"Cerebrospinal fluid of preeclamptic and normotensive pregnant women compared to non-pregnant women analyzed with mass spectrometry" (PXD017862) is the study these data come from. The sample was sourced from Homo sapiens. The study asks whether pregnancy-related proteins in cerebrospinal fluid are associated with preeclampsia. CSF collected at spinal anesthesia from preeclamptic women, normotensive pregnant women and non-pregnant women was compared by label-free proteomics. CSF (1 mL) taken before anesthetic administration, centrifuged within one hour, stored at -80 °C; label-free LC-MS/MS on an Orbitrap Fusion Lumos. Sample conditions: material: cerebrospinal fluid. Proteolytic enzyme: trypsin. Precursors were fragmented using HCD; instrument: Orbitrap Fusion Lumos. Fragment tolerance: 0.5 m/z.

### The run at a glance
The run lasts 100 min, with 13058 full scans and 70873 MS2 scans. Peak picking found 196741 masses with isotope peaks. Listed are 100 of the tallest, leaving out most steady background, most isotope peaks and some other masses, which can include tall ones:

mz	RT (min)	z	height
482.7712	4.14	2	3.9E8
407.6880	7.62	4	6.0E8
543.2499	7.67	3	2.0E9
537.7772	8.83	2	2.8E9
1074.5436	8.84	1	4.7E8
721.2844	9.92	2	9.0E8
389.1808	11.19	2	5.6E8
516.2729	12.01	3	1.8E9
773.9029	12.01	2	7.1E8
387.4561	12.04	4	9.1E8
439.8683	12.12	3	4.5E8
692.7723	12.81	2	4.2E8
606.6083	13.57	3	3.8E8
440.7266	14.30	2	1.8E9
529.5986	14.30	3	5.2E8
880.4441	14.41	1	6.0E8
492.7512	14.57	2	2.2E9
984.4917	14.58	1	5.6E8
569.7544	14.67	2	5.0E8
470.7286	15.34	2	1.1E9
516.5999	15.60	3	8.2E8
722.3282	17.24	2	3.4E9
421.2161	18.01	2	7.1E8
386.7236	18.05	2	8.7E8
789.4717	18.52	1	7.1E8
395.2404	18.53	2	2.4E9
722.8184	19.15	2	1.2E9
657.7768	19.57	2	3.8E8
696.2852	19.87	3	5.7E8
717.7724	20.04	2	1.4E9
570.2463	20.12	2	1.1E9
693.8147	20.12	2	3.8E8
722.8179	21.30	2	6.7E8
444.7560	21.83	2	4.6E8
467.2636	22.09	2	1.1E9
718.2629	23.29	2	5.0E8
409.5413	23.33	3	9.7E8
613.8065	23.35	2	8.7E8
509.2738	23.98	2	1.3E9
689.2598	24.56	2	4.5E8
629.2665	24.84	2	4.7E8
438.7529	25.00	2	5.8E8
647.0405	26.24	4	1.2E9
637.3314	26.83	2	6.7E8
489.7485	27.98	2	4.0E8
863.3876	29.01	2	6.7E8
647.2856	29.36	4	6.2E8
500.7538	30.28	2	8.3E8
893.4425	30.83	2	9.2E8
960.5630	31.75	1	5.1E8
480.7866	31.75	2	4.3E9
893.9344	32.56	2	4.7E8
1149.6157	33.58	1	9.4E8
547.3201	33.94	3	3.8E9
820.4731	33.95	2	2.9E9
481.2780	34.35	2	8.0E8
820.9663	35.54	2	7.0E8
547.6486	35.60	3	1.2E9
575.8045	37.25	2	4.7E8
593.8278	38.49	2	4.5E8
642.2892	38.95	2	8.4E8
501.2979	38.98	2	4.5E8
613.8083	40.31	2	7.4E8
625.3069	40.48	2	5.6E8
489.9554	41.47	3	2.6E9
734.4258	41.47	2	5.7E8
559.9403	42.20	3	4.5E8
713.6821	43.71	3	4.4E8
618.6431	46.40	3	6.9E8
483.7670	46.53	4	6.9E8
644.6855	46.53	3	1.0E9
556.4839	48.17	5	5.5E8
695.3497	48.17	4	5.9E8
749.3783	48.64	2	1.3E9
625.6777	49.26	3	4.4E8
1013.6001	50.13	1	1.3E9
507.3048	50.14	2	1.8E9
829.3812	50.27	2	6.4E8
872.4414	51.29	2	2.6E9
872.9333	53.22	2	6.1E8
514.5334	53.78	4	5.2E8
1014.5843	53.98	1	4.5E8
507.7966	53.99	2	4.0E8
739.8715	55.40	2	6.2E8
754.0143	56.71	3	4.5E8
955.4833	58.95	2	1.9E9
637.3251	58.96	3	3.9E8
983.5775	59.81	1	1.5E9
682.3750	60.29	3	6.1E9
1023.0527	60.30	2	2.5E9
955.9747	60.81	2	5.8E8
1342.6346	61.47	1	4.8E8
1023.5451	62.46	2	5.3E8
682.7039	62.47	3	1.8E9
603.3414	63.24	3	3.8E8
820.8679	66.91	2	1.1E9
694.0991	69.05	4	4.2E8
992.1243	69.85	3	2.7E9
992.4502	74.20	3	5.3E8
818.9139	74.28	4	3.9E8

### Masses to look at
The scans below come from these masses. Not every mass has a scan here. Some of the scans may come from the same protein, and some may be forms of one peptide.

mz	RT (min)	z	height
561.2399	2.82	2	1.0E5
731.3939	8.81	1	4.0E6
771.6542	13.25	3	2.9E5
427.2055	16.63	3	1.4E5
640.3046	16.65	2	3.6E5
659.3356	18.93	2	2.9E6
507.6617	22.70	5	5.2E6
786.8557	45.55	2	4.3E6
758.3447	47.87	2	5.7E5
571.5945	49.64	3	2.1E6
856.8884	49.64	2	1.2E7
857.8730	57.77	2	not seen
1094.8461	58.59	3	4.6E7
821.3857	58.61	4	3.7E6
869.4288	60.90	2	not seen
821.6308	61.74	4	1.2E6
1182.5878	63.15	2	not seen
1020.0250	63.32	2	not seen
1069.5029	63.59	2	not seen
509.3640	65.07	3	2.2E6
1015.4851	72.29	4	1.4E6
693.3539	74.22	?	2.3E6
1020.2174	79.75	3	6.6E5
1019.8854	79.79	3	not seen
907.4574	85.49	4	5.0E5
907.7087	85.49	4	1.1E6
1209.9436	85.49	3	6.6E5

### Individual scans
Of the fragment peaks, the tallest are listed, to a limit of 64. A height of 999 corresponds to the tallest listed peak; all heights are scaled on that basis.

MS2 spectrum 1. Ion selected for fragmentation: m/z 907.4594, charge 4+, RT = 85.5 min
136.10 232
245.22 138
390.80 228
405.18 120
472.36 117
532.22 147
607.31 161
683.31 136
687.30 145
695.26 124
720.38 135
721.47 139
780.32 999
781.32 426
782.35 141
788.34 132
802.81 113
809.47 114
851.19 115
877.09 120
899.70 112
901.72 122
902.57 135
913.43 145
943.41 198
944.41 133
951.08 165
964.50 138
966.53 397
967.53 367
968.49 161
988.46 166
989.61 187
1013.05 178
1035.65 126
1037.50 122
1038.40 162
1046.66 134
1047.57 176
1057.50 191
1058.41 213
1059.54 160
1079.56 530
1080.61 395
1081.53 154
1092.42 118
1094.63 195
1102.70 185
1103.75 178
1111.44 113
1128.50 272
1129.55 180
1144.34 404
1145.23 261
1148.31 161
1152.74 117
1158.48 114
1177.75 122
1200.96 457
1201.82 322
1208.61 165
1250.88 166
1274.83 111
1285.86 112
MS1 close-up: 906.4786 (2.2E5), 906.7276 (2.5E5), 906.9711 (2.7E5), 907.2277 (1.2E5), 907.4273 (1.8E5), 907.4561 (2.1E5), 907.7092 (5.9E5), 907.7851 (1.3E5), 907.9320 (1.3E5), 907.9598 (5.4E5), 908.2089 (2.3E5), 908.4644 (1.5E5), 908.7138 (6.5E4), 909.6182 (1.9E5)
Possible identities:
1. AVIHWIMDIPFVLSANLHGGDLVANYPYDETR, 0.99
Marked peaks:
405.18 → y3
683.31 → y5
780.32 → y6
390.80 → y6^2+
943.41 → y7
472.36 → y7^2+
1057.50 → y8
1128.50 → y9
1046.66 → y19^2+
1152.74 → y21^2+
1274.83 → y23^2+
607.31 → b5
720.38 → b6
966.53 → b8
1079.56 → b9
1144.34 → b21^2+
1200.96 → b22^2+
1285.86 → b24^2+
1111.44 → y9-17
1037.50 → y19-18^2+
136.10 → imm Y
781.32 → y6 M+1
944.41 → y7 M+1
1080.61 → b9 M+1
1129.55 → y9 M+1

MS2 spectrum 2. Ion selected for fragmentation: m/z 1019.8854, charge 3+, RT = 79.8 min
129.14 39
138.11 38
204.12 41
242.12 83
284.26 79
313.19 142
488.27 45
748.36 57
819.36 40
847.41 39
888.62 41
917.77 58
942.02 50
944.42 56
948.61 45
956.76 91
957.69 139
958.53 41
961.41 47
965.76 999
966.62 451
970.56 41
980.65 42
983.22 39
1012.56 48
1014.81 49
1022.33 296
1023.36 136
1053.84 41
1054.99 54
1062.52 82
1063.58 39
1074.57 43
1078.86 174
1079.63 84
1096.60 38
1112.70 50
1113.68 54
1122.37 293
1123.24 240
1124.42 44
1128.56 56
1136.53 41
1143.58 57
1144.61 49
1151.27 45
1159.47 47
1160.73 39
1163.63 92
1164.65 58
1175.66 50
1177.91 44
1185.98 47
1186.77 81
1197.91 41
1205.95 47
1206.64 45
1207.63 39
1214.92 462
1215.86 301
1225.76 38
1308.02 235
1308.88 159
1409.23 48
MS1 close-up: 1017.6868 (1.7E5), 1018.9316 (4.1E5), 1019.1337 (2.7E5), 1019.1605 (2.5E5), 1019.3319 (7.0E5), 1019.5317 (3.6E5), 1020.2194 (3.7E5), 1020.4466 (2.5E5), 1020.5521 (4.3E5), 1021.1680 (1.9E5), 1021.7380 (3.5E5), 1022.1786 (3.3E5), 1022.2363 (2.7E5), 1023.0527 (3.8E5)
Possible identities:
1. LQAMWGQSLLPPVSTSFTTGGLRIPFPR, 0.90
Marked peaks:
1012.56 → y9
1113.68 → y10
965.76 → y18^2+
1022.33 → y19^2+
1078.86 → y20^2+
1122.37 → y21^2+
1308.02 → y24^2+
242.12 → b2
313.19 → b3
1128.56 → b10
1225.76 → b11
1096.60 → y10-17
956.76 → y18-18^2+
1214.92 → y23^2+ or y11

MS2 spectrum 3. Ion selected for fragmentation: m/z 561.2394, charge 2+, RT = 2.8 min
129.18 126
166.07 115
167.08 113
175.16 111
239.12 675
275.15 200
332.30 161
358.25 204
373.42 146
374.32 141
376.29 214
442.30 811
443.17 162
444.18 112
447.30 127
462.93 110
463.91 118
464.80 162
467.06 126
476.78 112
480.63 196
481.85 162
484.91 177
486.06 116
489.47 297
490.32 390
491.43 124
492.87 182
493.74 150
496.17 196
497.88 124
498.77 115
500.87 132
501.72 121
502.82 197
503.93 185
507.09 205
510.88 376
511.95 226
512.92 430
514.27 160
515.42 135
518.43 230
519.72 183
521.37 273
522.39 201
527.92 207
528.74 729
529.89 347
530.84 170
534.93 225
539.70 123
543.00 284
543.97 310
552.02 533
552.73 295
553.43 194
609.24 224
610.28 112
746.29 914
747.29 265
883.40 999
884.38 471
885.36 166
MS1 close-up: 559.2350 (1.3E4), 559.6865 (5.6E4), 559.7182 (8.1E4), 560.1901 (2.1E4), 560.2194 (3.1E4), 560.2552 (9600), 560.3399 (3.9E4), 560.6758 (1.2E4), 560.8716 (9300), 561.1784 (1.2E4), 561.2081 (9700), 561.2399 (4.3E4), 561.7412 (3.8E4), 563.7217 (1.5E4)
Possible identities: none found

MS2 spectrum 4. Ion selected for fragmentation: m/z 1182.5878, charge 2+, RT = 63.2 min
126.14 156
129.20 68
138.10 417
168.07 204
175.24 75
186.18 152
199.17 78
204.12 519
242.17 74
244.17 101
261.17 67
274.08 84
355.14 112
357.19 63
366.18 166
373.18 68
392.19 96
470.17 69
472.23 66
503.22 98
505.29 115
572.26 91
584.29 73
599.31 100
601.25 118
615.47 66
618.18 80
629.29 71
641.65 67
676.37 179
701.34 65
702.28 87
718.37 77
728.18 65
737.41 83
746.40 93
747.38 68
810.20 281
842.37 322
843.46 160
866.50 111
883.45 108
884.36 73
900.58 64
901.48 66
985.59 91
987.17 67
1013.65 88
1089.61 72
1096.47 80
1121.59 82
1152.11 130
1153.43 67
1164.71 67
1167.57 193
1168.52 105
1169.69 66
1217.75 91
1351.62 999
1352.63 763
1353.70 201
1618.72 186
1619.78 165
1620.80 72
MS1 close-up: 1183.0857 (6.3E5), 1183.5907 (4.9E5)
Possible identities:
1. LLQDEFPGIPSPLDAAVEC(+57.02)HR, 0.99
Marked peaks:
175.24 → y1
472.23 → y3
601.25 → y4
842.37 → y7
1167.57 → y10
1351.62 → y12
676.37 → y12^2+
1618.72 → y15
810.20 → y15^2+
355.14 → b3
470.17 → b4
599.31 → b5
746.40 → b6
900.58 → b8
1013.65 → b9
883.45 → b8-17
199.17 → a2
718.37 → a6
985.59 → a9
884.36 → b8-17 M+1
1168.52 → y10 M+1
1352.63 → y12 M+1
1619.78 → y15 M+1

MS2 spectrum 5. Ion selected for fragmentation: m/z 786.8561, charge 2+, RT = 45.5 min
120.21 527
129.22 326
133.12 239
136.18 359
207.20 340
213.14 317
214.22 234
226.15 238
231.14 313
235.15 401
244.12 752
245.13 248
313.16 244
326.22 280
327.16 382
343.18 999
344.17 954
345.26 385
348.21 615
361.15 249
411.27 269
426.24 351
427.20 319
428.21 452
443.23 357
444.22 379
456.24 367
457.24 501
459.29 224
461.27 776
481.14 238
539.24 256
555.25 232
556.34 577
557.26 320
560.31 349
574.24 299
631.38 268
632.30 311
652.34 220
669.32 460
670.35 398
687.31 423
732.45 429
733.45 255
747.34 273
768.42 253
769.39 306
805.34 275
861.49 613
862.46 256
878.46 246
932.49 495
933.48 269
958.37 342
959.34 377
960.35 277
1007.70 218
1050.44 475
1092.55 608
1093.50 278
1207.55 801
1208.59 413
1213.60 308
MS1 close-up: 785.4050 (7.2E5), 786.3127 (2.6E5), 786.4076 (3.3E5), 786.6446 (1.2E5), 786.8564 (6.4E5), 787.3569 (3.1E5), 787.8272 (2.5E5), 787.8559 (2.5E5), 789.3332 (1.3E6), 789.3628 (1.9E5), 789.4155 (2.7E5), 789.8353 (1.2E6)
Possible identities:
1. FSMDC(+57.02)AETAVLSNK, 0.99
Marked peaks:
348.21 → y3
461.27 → y4
560.31 → y5
631.38 → y6
732.45 → y7
861.49 → y8
932.49 → y9
1092.55 → y10
1207.55 → y11
235.15 → b2
481.14 → b4
207.20 → a2
733.45 → y7 M+1
862.46 → y8 M+1
933.48 → y9 M+1
1093.50 → y10 M+1
1208.59 → y11 M+1

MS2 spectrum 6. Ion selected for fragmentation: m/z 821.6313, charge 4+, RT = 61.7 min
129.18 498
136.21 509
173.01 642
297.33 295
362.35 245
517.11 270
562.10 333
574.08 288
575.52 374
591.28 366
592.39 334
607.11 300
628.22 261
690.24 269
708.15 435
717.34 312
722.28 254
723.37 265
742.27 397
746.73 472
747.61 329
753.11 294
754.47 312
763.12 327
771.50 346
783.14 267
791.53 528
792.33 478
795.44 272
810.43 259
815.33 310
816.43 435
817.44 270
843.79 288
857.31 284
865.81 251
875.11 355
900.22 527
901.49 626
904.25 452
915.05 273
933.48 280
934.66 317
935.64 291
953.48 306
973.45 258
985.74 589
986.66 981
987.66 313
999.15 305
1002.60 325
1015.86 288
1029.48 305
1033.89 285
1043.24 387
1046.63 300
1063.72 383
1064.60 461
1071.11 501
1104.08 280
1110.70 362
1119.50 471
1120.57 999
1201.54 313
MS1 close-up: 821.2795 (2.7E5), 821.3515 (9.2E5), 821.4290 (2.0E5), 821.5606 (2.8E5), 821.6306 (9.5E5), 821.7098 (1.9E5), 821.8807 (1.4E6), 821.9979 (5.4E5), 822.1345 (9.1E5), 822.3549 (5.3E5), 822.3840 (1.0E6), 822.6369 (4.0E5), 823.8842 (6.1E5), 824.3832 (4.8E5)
Possible identities:
1. SLGPNSC(+57.02)SAN(+0.98)GPGLYLIHGPNLYC(+57.02)YSDVEK, 0.30
2. SLGPN(+0.98)SC(+57.02)SANGPGLYLIHGPNLYC(+57.02)YSDVEK, 0.20
Localization is not certain.
Marked peaks for the first candidate:
900.22 → y7
791.53 → y13^2+
1071.11 → y18^2+
1119.50 → y19^2+
795.44 → b16^2+
129.18 → y1-18
722.28 → y6-18
857.31 → b9-17
173.01 → a2
136.21 → imm Y

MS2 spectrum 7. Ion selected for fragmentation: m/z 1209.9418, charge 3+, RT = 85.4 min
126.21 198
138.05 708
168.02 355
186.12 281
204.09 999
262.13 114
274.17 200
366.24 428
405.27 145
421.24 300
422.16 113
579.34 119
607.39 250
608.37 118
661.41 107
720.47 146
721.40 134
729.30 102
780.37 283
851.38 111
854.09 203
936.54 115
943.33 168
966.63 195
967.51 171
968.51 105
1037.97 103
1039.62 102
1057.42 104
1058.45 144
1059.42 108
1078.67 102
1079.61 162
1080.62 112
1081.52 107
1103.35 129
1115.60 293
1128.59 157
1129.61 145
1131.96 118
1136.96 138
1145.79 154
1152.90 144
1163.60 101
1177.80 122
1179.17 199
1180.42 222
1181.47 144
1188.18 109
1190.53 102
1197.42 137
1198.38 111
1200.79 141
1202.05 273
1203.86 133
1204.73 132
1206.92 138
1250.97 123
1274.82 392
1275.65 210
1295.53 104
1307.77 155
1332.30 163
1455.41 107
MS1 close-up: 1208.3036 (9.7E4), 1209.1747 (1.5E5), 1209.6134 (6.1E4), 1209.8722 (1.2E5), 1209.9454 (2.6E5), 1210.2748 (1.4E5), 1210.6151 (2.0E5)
Possible identities:
1. AVIHWIMDIPFVLSANLHGGDLVANYPYDETR picked at isotope +1, 0.80
2. AVIHWIMDIPFVLSAN(+0.98)LHGGDLVANYPYDETR, 0.05
The 1 Da shift has two readings: isotope or deamidation.
Marked peaks for the first candidate:
405.27 → y3
780.37 → y6
943.33 → y7
1057.42 → y8
1128.59 → y9
854.09 → y15^2+
1103.35 → y20^2+
1274.82 → y23^2+
421.24 → b4
607.39 → b5
720.47 → b6
966.63 → b8
1079.61 → b9
1200.79 → b22^2+
579.34 → a5
1152.90 → y21^2+ or y30^3+
1203.86 → precursor-18^3+
422.16 → b4 M+1
608.37 → b5 M+1
1080.62 → b9 M+1

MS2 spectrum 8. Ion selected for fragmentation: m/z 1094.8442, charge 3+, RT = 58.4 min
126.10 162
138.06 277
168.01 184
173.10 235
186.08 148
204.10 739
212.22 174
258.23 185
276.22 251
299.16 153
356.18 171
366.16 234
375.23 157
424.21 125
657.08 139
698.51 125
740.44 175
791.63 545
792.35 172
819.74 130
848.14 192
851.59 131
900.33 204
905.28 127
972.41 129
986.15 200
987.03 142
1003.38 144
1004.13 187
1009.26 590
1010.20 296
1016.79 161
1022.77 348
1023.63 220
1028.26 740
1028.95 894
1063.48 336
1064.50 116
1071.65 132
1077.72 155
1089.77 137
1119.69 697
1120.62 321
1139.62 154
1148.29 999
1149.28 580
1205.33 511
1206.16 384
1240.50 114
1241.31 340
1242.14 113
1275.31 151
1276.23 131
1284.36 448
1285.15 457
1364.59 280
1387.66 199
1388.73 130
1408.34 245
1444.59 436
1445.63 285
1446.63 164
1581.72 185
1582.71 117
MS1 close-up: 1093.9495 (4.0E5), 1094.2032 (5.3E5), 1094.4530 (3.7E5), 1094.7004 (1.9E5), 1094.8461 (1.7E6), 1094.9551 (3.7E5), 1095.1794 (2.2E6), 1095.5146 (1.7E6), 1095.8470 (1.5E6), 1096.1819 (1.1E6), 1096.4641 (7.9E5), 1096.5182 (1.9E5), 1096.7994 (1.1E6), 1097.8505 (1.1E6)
Possible identities:
1. SLGPNSC(+57.02)SANGPGLYLIHGPNLYC(+57.02)YSDVEK, 0.99
Marked peaks:
276.22 → y2
375.23 → y3
740.44 → y6
900.33 → y7
1063.48 → y8
1387.66 → y11
1444.59 → y12
1581.72 → y13
791.63 → y13^2+
848.14 → y14^2+
986.15 → y16^2+
1119.69 → y19^2+
1148.29 → y20^2+
1205.33 → y21^2+
1240.50 → y22^2+
1284.36 → y23^2+
1364.59 → y24^2+
1009.26 → y27^3+
1028.26 → y28^3+
258.23 → b3
657.08 → b14^2+
851.59 → b17^2+
1275.31 → y23-18^2+
173.10 → a2
1064.50 → y8 M+1
1388.73 → y11 M+1
1445.63 → y12 M+1
1582.71 → y13 M+1

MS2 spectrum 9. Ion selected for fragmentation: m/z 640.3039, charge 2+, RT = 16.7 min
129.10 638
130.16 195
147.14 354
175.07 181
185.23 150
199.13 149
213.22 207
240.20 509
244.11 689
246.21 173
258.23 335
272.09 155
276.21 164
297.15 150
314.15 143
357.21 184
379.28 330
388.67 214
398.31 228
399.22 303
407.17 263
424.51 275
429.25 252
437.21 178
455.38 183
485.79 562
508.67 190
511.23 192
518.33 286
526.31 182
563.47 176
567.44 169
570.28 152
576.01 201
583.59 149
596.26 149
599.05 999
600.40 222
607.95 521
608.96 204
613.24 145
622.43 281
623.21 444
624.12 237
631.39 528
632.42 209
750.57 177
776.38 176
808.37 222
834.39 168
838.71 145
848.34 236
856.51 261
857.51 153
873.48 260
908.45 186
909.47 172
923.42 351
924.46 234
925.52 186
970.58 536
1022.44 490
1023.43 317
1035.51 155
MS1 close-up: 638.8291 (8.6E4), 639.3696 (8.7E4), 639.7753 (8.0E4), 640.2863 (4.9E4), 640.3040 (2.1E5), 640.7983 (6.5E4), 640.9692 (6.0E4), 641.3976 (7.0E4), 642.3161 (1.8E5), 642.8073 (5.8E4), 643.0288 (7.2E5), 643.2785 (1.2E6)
Possible identities:
1. EKVDGALC(+57.02)MEK, 0.99
Marked peaks:
147.14 → y1
276.21 → y2
407.17 → y3
808.37 → y7
923.42 → y8
1022.44 → y9
576.01 → y10^2+
258.23 → b2
357.21 → b3
600.40 → b6
873.48 → b8
129.10 → y1-18
240.20 → b2-18
511.23 → b5-18
631.39 → precursor-18^2+
924.46 → y8 M+1
1023.43 → y9 M+1

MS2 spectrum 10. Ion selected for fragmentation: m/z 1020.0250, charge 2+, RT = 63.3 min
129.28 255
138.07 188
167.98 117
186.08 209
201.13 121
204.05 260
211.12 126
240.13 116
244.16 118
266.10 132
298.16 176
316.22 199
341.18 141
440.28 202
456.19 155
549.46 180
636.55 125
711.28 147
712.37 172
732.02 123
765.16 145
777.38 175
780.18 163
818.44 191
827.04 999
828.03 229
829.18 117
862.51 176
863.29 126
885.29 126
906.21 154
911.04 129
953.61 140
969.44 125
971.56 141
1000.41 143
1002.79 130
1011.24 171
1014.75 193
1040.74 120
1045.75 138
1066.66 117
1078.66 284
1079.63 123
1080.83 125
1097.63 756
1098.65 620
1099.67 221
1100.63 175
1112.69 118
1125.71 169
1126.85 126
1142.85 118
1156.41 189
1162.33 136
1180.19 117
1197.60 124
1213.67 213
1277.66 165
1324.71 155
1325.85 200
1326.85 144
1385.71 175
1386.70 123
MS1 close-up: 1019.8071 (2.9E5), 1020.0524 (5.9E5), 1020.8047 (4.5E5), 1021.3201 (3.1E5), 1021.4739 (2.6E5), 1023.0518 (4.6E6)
Possible identities:
1. IDSAPGLGDFLQLHIEQ(+0.98)GK, 0.70
2. IDSAPGLGDFLQ(+0.98)LHIEQGK, 0.20
Localization is not certain.
Marked peaks for the first candidate:
204.05 → y2
712.37 → y6
953.61 → y8
1066.66 → y9
1213.67 → y10
1385.71 → y12
827.04 → y15^2+
862.51 → y16^2+
906.21 → y17^2+
316.22 → b3
711.28 → b8
186.08 → y2-18
211.12 → b2-18
298.16 → b3-18
1197.60 → b12-17
201.13 → a2
456.19 → a5
1011.24 → precursor-18^2+
1386.70 → y12 M+1

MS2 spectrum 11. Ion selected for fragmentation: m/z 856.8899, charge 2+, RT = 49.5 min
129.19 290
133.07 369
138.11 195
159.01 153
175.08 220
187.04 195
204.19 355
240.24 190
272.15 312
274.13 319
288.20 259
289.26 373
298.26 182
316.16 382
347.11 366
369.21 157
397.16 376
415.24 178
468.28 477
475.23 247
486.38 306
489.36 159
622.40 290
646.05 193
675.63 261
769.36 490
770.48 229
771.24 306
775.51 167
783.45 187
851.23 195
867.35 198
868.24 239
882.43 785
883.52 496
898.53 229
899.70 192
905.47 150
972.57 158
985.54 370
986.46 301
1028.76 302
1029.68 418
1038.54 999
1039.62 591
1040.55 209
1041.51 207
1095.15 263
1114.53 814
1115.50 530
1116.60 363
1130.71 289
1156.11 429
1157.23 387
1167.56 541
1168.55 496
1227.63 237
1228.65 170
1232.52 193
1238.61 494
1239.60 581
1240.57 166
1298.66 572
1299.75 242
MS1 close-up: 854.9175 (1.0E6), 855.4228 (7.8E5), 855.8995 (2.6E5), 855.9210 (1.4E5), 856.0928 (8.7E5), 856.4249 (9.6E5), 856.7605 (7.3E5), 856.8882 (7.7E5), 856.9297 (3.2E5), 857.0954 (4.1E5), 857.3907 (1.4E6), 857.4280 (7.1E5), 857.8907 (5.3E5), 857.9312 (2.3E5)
Possible identities:
1. GEC(+57.02)QAEGVLFFQGDR, 0.99
Marked peaks:
175.08 → y1
622.40 → y5
769.36 → y6
882.43 → y7
1038.54 → y9
1167.56 → y10
1238.61 → y11
187.04 → b2
159.01 → a2
347.11 → b3 or y3
475.23 → y4 or b4
770.48 → y6 M+1
883.52 → y7 M+1
1039.62 → y9 M+1
1168.55 → y10 M+1

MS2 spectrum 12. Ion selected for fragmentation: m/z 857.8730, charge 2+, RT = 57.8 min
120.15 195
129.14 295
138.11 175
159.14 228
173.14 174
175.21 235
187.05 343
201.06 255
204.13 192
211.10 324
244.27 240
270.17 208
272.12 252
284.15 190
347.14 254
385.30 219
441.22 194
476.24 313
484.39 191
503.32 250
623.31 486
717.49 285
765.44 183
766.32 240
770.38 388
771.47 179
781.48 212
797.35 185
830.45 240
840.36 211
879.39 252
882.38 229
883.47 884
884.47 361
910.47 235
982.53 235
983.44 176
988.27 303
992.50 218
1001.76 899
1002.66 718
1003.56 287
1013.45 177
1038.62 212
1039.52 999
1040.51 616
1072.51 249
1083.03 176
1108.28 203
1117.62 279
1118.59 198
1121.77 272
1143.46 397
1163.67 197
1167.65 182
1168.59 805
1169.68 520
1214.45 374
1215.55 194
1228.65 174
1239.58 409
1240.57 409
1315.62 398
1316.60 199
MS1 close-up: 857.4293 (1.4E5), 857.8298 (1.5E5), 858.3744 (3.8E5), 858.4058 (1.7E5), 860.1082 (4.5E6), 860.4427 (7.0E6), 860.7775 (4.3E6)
Possible identities:
1. GEC(+57.02)Q(+0.98)AEGVLFFQ(+0.98)GDR, 0.90
Marked peaks:
175.21 → y1
476.24 → y4
623.31 → y5
770.38 → y6
883.47 → y7
982.53 → y8
1039.52 → y9
1168.59 → y10
1239.58 → y11
187.05 → b2
272.12 → y2-18
159.14 → a2
347.14 → b3 or y3
120.15 → imm F
771.47 → y6 M+1
884.47 → y7 M+1
983.44 → y8 M+1
1040.51 → y9 M+1
1169.68 → y10 M+1

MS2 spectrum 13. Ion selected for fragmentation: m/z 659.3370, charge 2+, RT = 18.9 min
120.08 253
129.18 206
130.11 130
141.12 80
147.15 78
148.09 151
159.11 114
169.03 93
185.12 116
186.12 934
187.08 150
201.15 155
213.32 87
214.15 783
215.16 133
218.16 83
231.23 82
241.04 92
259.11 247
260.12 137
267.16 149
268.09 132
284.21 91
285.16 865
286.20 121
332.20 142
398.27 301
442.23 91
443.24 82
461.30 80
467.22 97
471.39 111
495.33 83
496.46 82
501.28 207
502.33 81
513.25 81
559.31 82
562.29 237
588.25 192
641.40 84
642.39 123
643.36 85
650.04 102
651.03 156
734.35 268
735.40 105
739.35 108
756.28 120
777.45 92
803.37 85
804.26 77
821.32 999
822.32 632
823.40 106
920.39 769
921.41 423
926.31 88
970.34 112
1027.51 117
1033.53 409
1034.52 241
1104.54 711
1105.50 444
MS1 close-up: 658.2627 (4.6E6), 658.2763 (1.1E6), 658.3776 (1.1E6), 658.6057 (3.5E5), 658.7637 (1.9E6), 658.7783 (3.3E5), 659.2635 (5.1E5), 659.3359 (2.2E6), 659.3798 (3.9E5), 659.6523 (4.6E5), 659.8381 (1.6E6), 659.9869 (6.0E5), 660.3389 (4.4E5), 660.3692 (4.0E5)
Possible identities:
1. NVALVSGDTENAK, 0.99
Marked peaks:
147.15 → y1
218.16 → y2
332.20 → y3
461.30 → y4
562.29 → y5
734.35 → y7
821.32 → y8
920.39 → y9
1033.53 → y10
1104.54 → y11
214.15 → b2
285.16 → b3
398.27 → b4
641.40 → b7
756.28 → b8
129.18 → y1-18
201.15 → y2-17
803.37 → y8-18
267.16 → b3-18
739.35 → b8-17
186.12 → a2
735.40 → y7 M+1
822.32 → y8 M+1
921.41 → y9 M+1
1034.52 → y10 M+1
1105.50 → y11 M+1

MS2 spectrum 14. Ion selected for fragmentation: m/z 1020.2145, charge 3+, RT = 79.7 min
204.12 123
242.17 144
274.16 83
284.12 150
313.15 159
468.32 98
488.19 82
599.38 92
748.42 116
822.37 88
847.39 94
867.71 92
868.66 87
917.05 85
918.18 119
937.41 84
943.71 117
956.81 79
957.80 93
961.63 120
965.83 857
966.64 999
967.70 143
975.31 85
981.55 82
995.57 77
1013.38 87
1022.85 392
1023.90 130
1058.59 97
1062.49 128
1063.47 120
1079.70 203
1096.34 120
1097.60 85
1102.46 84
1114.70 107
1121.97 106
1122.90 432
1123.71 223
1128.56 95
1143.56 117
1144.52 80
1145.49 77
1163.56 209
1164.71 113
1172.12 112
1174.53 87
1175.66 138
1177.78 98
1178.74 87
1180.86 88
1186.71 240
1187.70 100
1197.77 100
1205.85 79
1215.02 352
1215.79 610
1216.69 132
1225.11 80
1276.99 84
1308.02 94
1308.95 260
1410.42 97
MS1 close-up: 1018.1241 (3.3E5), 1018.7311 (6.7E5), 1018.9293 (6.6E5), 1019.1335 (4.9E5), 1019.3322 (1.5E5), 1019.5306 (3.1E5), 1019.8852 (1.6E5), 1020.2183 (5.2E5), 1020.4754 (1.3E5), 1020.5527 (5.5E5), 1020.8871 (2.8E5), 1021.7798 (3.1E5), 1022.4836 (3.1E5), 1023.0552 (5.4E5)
Possible identities: unknown

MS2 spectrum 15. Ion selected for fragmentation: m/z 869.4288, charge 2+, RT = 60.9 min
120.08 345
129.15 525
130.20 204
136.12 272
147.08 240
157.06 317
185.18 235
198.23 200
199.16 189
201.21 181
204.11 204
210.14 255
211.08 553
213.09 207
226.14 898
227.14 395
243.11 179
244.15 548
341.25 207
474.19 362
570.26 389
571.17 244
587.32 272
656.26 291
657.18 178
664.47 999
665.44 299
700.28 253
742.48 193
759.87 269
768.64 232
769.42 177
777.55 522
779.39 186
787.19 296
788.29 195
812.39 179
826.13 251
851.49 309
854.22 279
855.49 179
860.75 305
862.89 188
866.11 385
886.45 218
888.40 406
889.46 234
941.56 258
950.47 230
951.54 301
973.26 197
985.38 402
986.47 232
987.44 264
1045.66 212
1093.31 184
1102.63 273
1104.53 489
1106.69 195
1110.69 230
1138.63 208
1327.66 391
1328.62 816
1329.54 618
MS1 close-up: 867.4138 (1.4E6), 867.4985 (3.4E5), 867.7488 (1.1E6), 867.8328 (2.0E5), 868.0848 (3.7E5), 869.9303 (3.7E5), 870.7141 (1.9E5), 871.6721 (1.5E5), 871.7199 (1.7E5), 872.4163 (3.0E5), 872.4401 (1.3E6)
Possible identities:
1. ALPQ(+0.98)PQN(+0.98)VTSLLGC(+57.02)TH, 0.45
2. ALPQPQ(+0.98)N(+0.98)VTSLLGC(+57.02)TH, 0.30
3. ALPQ(+0.98)PQ(+0.98)NVTSLLGC(+57.02)TH, 0.20
Localization is not certain.
Marked peaks for the first candidate:
474.19 → y4
587.32 → y5
700.28 → y6
888.40 → y8
987.44 → y9
1102.63 → y10
1327.66 → y12
664.47 → y12^2+
777.55 → y14^2+
185.18 → b2
951.54 → b9
157.06 → a2
860.75 → precursor-18^2+
889.46 → y8 M+1

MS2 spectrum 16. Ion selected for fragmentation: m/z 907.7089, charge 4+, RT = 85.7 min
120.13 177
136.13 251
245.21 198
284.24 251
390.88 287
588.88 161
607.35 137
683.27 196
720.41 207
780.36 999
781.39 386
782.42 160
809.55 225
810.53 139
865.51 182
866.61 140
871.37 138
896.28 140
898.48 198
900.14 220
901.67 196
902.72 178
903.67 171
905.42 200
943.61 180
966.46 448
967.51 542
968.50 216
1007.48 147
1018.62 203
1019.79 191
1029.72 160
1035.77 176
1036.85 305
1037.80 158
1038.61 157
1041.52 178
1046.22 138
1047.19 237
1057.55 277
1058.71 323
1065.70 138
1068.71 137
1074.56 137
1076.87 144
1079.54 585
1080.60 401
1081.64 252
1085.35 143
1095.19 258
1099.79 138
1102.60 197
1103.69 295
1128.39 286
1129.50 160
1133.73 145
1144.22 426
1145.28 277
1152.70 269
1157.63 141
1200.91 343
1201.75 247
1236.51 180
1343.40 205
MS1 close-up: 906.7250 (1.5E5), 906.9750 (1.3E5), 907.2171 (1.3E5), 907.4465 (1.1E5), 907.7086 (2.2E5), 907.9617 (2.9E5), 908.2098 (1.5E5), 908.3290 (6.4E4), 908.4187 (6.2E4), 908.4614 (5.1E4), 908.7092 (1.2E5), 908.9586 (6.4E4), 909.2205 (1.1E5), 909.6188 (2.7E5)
Possible identities:
1. AVIHWIMDIPFVLSANLHGGDLVANYPYDETR picked at isotope +1, 0.85
Marked peaks:
683.27 → y5
780.36 → y6
390.88 → y6^2+
1057.55 → y8
1128.39 → y9
967.51 → y17^2+
1152.70 → y21^2+
284.24 → b3
607.35 → b5
720.41 → b6
966.46 → b8
1079.54 → b9
588.88 → b10^2+
1029.72 → b18^2+
1144.22 → b21^2+
1200.91 → b22^2+
1036.85 → b28^3+
120.13 → imm F
136.13 → imm Y
781.39 → y6 M+1
1080.60 → b9 M+1
1129.50 → y9 M+1

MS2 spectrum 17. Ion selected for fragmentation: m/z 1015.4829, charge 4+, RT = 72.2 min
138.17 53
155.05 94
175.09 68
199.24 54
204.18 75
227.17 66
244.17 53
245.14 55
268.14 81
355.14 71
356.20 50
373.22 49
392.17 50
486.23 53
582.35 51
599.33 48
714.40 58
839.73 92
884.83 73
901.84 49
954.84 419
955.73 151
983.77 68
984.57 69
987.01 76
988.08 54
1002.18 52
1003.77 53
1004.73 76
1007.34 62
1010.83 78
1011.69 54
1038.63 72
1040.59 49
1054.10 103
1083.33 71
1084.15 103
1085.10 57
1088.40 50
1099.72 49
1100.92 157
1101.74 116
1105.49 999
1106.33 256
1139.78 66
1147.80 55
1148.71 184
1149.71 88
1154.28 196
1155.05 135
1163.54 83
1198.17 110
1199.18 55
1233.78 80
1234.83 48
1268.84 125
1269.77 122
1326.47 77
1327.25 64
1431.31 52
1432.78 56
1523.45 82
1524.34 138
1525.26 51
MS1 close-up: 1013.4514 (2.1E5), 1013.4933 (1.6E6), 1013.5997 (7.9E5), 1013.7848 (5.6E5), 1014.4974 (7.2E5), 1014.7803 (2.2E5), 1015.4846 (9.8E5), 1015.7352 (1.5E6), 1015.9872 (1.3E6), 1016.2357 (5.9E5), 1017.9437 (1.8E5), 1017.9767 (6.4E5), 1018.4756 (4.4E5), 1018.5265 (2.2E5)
Possible identities:
1. LLQDEFPGIPSPLDAAVEC(+57.02)HRGEC(+57.02)Q(+0.98)AEGVLFFQGDR, 0.35
Marked peaks:
175.09 → y1
1038.63 → y9
1084.15 → y18^2+
1148.71 → y19^2+
1198.17 → y20^2+
1233.78 → y21^2+
1268.84 → y22^2+
1326.47 → y23^2+
884.83 → y23^3+
954.84 → y25^3+
1523.45 → y27^2+
1105.49 → y30^3+
1154.28 → y31^3+
227.17 → b2
355.14 → b3
599.33 → b5
582.35 → b5-17
199.24 → a2
1054.10 → y28^3+ or b29-18^3+

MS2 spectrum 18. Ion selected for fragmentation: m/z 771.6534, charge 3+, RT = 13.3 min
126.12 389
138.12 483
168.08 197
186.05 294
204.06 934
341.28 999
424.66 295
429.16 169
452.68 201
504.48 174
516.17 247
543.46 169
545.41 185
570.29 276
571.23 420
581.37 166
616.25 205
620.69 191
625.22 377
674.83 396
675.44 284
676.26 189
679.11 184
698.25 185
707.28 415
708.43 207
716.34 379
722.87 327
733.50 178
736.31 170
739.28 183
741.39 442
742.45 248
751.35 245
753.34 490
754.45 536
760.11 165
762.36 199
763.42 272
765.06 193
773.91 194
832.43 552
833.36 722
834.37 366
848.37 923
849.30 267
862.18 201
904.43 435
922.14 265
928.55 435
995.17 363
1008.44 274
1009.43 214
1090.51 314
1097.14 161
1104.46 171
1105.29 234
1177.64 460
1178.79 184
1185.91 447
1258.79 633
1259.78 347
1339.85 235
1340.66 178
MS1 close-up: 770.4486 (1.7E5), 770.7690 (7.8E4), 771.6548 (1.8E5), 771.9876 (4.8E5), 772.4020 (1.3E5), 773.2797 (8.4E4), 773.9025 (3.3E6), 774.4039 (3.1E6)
Possible identities:
1. RPYQEGTPC(+57.02)SQ(+0.98)C(+57.02)PSGYHC(+57.02)K, 0.20
2. RPYQ(+0.98)EGTPC(+57.02)SQC(+57.02)PSGYHC(+57.02)K, 0.10
Localization is not certain.
Marked peaks for the first candidate:
751.35 → y6
848.37 → y7
424.66 → y7^2+
1008.44 → y8
741.39 → y12^2+
832.43 → b7
733.50 → b12^2+
545.41 → b9^2+ or b4
849.30 → y7 M+1
1009.43 → y8 M+1

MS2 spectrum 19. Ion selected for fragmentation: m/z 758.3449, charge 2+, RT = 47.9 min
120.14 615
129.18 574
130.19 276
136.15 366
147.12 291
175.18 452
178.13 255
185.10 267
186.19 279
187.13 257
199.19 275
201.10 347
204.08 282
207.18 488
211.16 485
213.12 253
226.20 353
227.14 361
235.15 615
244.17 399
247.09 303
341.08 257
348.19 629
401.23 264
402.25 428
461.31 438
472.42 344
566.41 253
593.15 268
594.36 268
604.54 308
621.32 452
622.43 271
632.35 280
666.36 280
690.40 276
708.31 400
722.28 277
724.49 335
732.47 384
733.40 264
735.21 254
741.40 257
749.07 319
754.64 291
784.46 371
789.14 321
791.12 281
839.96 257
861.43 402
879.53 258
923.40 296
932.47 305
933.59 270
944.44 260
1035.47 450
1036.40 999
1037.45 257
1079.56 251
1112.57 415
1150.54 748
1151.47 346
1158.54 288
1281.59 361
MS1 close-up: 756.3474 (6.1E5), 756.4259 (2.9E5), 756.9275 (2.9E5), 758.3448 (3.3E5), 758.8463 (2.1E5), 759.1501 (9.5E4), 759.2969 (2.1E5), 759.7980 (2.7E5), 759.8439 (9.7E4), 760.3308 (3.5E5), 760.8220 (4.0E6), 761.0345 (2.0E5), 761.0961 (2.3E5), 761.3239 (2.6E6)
Compared with scan 5, this peptide measures about 57.02 Da lighter. The peaks in common include that scan's b2, y3, y4, y7, y8 and y9. Moved by the same mass: scan 5's y10 to 1035.47, y11 to 1150.54.
Possible identities:
1. FSMDCAETAVLSNK, 0.99
Marked peaks:
147.12 → y1
348.19 → y3
461.31 → y4
732.47 → y7
861.43 → y8
932.47 → y9
1035.47 → y10
1150.54 → y11
1281.59 → y12
235.15 → b2
129.18 → y1-18
632.35 → y12-18^2+
207.18 → a2
749.07 → precursor-18^2+
1151.47 → y11 M+1

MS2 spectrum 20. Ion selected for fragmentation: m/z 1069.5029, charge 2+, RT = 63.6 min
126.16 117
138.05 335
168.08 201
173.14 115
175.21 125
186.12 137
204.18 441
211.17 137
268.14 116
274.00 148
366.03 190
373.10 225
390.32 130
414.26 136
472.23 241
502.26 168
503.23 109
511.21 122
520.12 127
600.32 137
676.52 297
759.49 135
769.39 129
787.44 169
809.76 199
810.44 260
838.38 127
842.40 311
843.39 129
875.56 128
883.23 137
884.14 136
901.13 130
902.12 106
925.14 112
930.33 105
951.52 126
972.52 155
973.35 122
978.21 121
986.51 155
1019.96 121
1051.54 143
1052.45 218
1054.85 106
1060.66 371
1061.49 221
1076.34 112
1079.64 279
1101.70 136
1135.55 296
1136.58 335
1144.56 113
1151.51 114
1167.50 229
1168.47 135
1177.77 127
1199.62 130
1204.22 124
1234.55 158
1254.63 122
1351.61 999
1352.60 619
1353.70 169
Relative to scan 4, the neutral mass is about 226.17 Da lighter. Shared peaks include scan 4's y1, y3, y7, y10, y12 and y12^2+. Moved by the same mass: scan 4's b5 to 373.10 (b3 here), b6 to 520.12 (b4 here), b9 to 787.44 (b7 here).
Possible identities:
1. QDEFPGIPSPLDAAVEC(+57.02)HR, 0.90
Marked peaks:
175.21 → y1
472.23 → y3
842.40 → y7
1167.50 → y10
1254.63 → y11
1351.61 → y12
676.52 → y12^2+
373.10 → b3
520.12 → b4
787.44 → b7
1052.45 → y9-18
502.26 → b4-18
769.39 → b7-18
1051.54 → b10-17
1060.66 → precursor-18^2+
843.39 → y7 M+1
1168.47 → y10 M+1
1352.60 → y12 M+1

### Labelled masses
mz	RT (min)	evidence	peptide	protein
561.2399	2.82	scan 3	not assigned	-
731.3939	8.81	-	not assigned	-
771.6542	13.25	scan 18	RPYQEGTPC(+57.02)SQ(+0.98)C(+57.02)PSGYHC(+57.02)K (only a guess)	PI16, if the peptide is right
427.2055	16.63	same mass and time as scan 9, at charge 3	EKVDGALC(+57.02)MEK	HPX
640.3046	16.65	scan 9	EKVDGALC(+57.02)MEK	HPX
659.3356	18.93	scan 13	NVALVSGDTENAK	ECM1
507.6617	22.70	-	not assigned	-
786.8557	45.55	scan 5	FSMDC(+57.02)AETAVLSNK	NRXN3
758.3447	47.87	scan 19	FSMDCAETAVLSNK	NRXN3
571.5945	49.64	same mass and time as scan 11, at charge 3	GEC(+57.02)QAEGVLFFQGDR	HPX
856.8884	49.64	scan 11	GEC(+57.02)QAEGVLFFQGDR	HPX
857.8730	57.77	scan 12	GEC(+57.02)Q(+0.98)AEGVLFFQ(+0.98)GDR	HPX
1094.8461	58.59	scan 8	SLGPNSC(+57.02)SANGPGLYLIHGPNLYC(+57.02)YSDVEK	HPX
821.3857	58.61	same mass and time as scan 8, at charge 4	SLGPNSC(+57.02)SANGPGLYLIHGPNLYC(+57.02)YSDVEK	HPX
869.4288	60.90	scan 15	ALPQ(+0.98)PQN(+0.98)VTSLLGC(+57.02)TH (site uncertain)	HPX
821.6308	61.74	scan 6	SLGPNSC(+57.02)SAN(+0.98)GPGLYLIHGPNLYC(+57.02)YSDVEK (only a guess)	HPX, if the peptide is right
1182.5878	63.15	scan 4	LLQDEFPGIPSPLDAAVEC(+57.02)HR	HPX
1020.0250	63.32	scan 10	IDSAPGLGDFLQLHIEQ(+0.98)GK (site uncertain)	NRXN3
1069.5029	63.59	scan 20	QDEFPGIPSPLDAAVEC(+57.02)HR	HPX
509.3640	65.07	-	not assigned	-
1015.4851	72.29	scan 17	LLQDEFPGIPSPLDAAVEC(+57.02)HRGEC(+57.02)Q(+0.98)AEGVLFFQGDR (only a guess)	HPX, if the peptide is right
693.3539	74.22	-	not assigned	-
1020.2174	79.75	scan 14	not assigned	-
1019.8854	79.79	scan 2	LQAMWGQSLLPPVSTSFTTGGLRIPFPR	TNXB
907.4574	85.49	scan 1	AVIHWIMDIPFVLSANLHGGDLVANYPYDETR	CPE
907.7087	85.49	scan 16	AVIHWIMDIPFVLSANLHGGDLVANYPYDETR picked at isotope +1	CPE
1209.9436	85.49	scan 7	AVIHWIMDIPFVLSANLHGGDLVANYPYDETR picked at isotope +1 (uncertain)	CPE

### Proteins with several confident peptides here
- Scans 4, 8, 9, 11, 12, 15 and 20: 6 peptides of Hemopexin (HPX, P02790). These scans cover residues 131-166, 401-441 and 447-462 of its 462 residues. Scans 6 and 17 may belong here too.
- Scans 5, 10 and 19: 2 peptides of Neurexin-3 (NRXN3, Q9Y4C0). These scans cover residues 89-102 and 1134-1152 of its 1643 residues.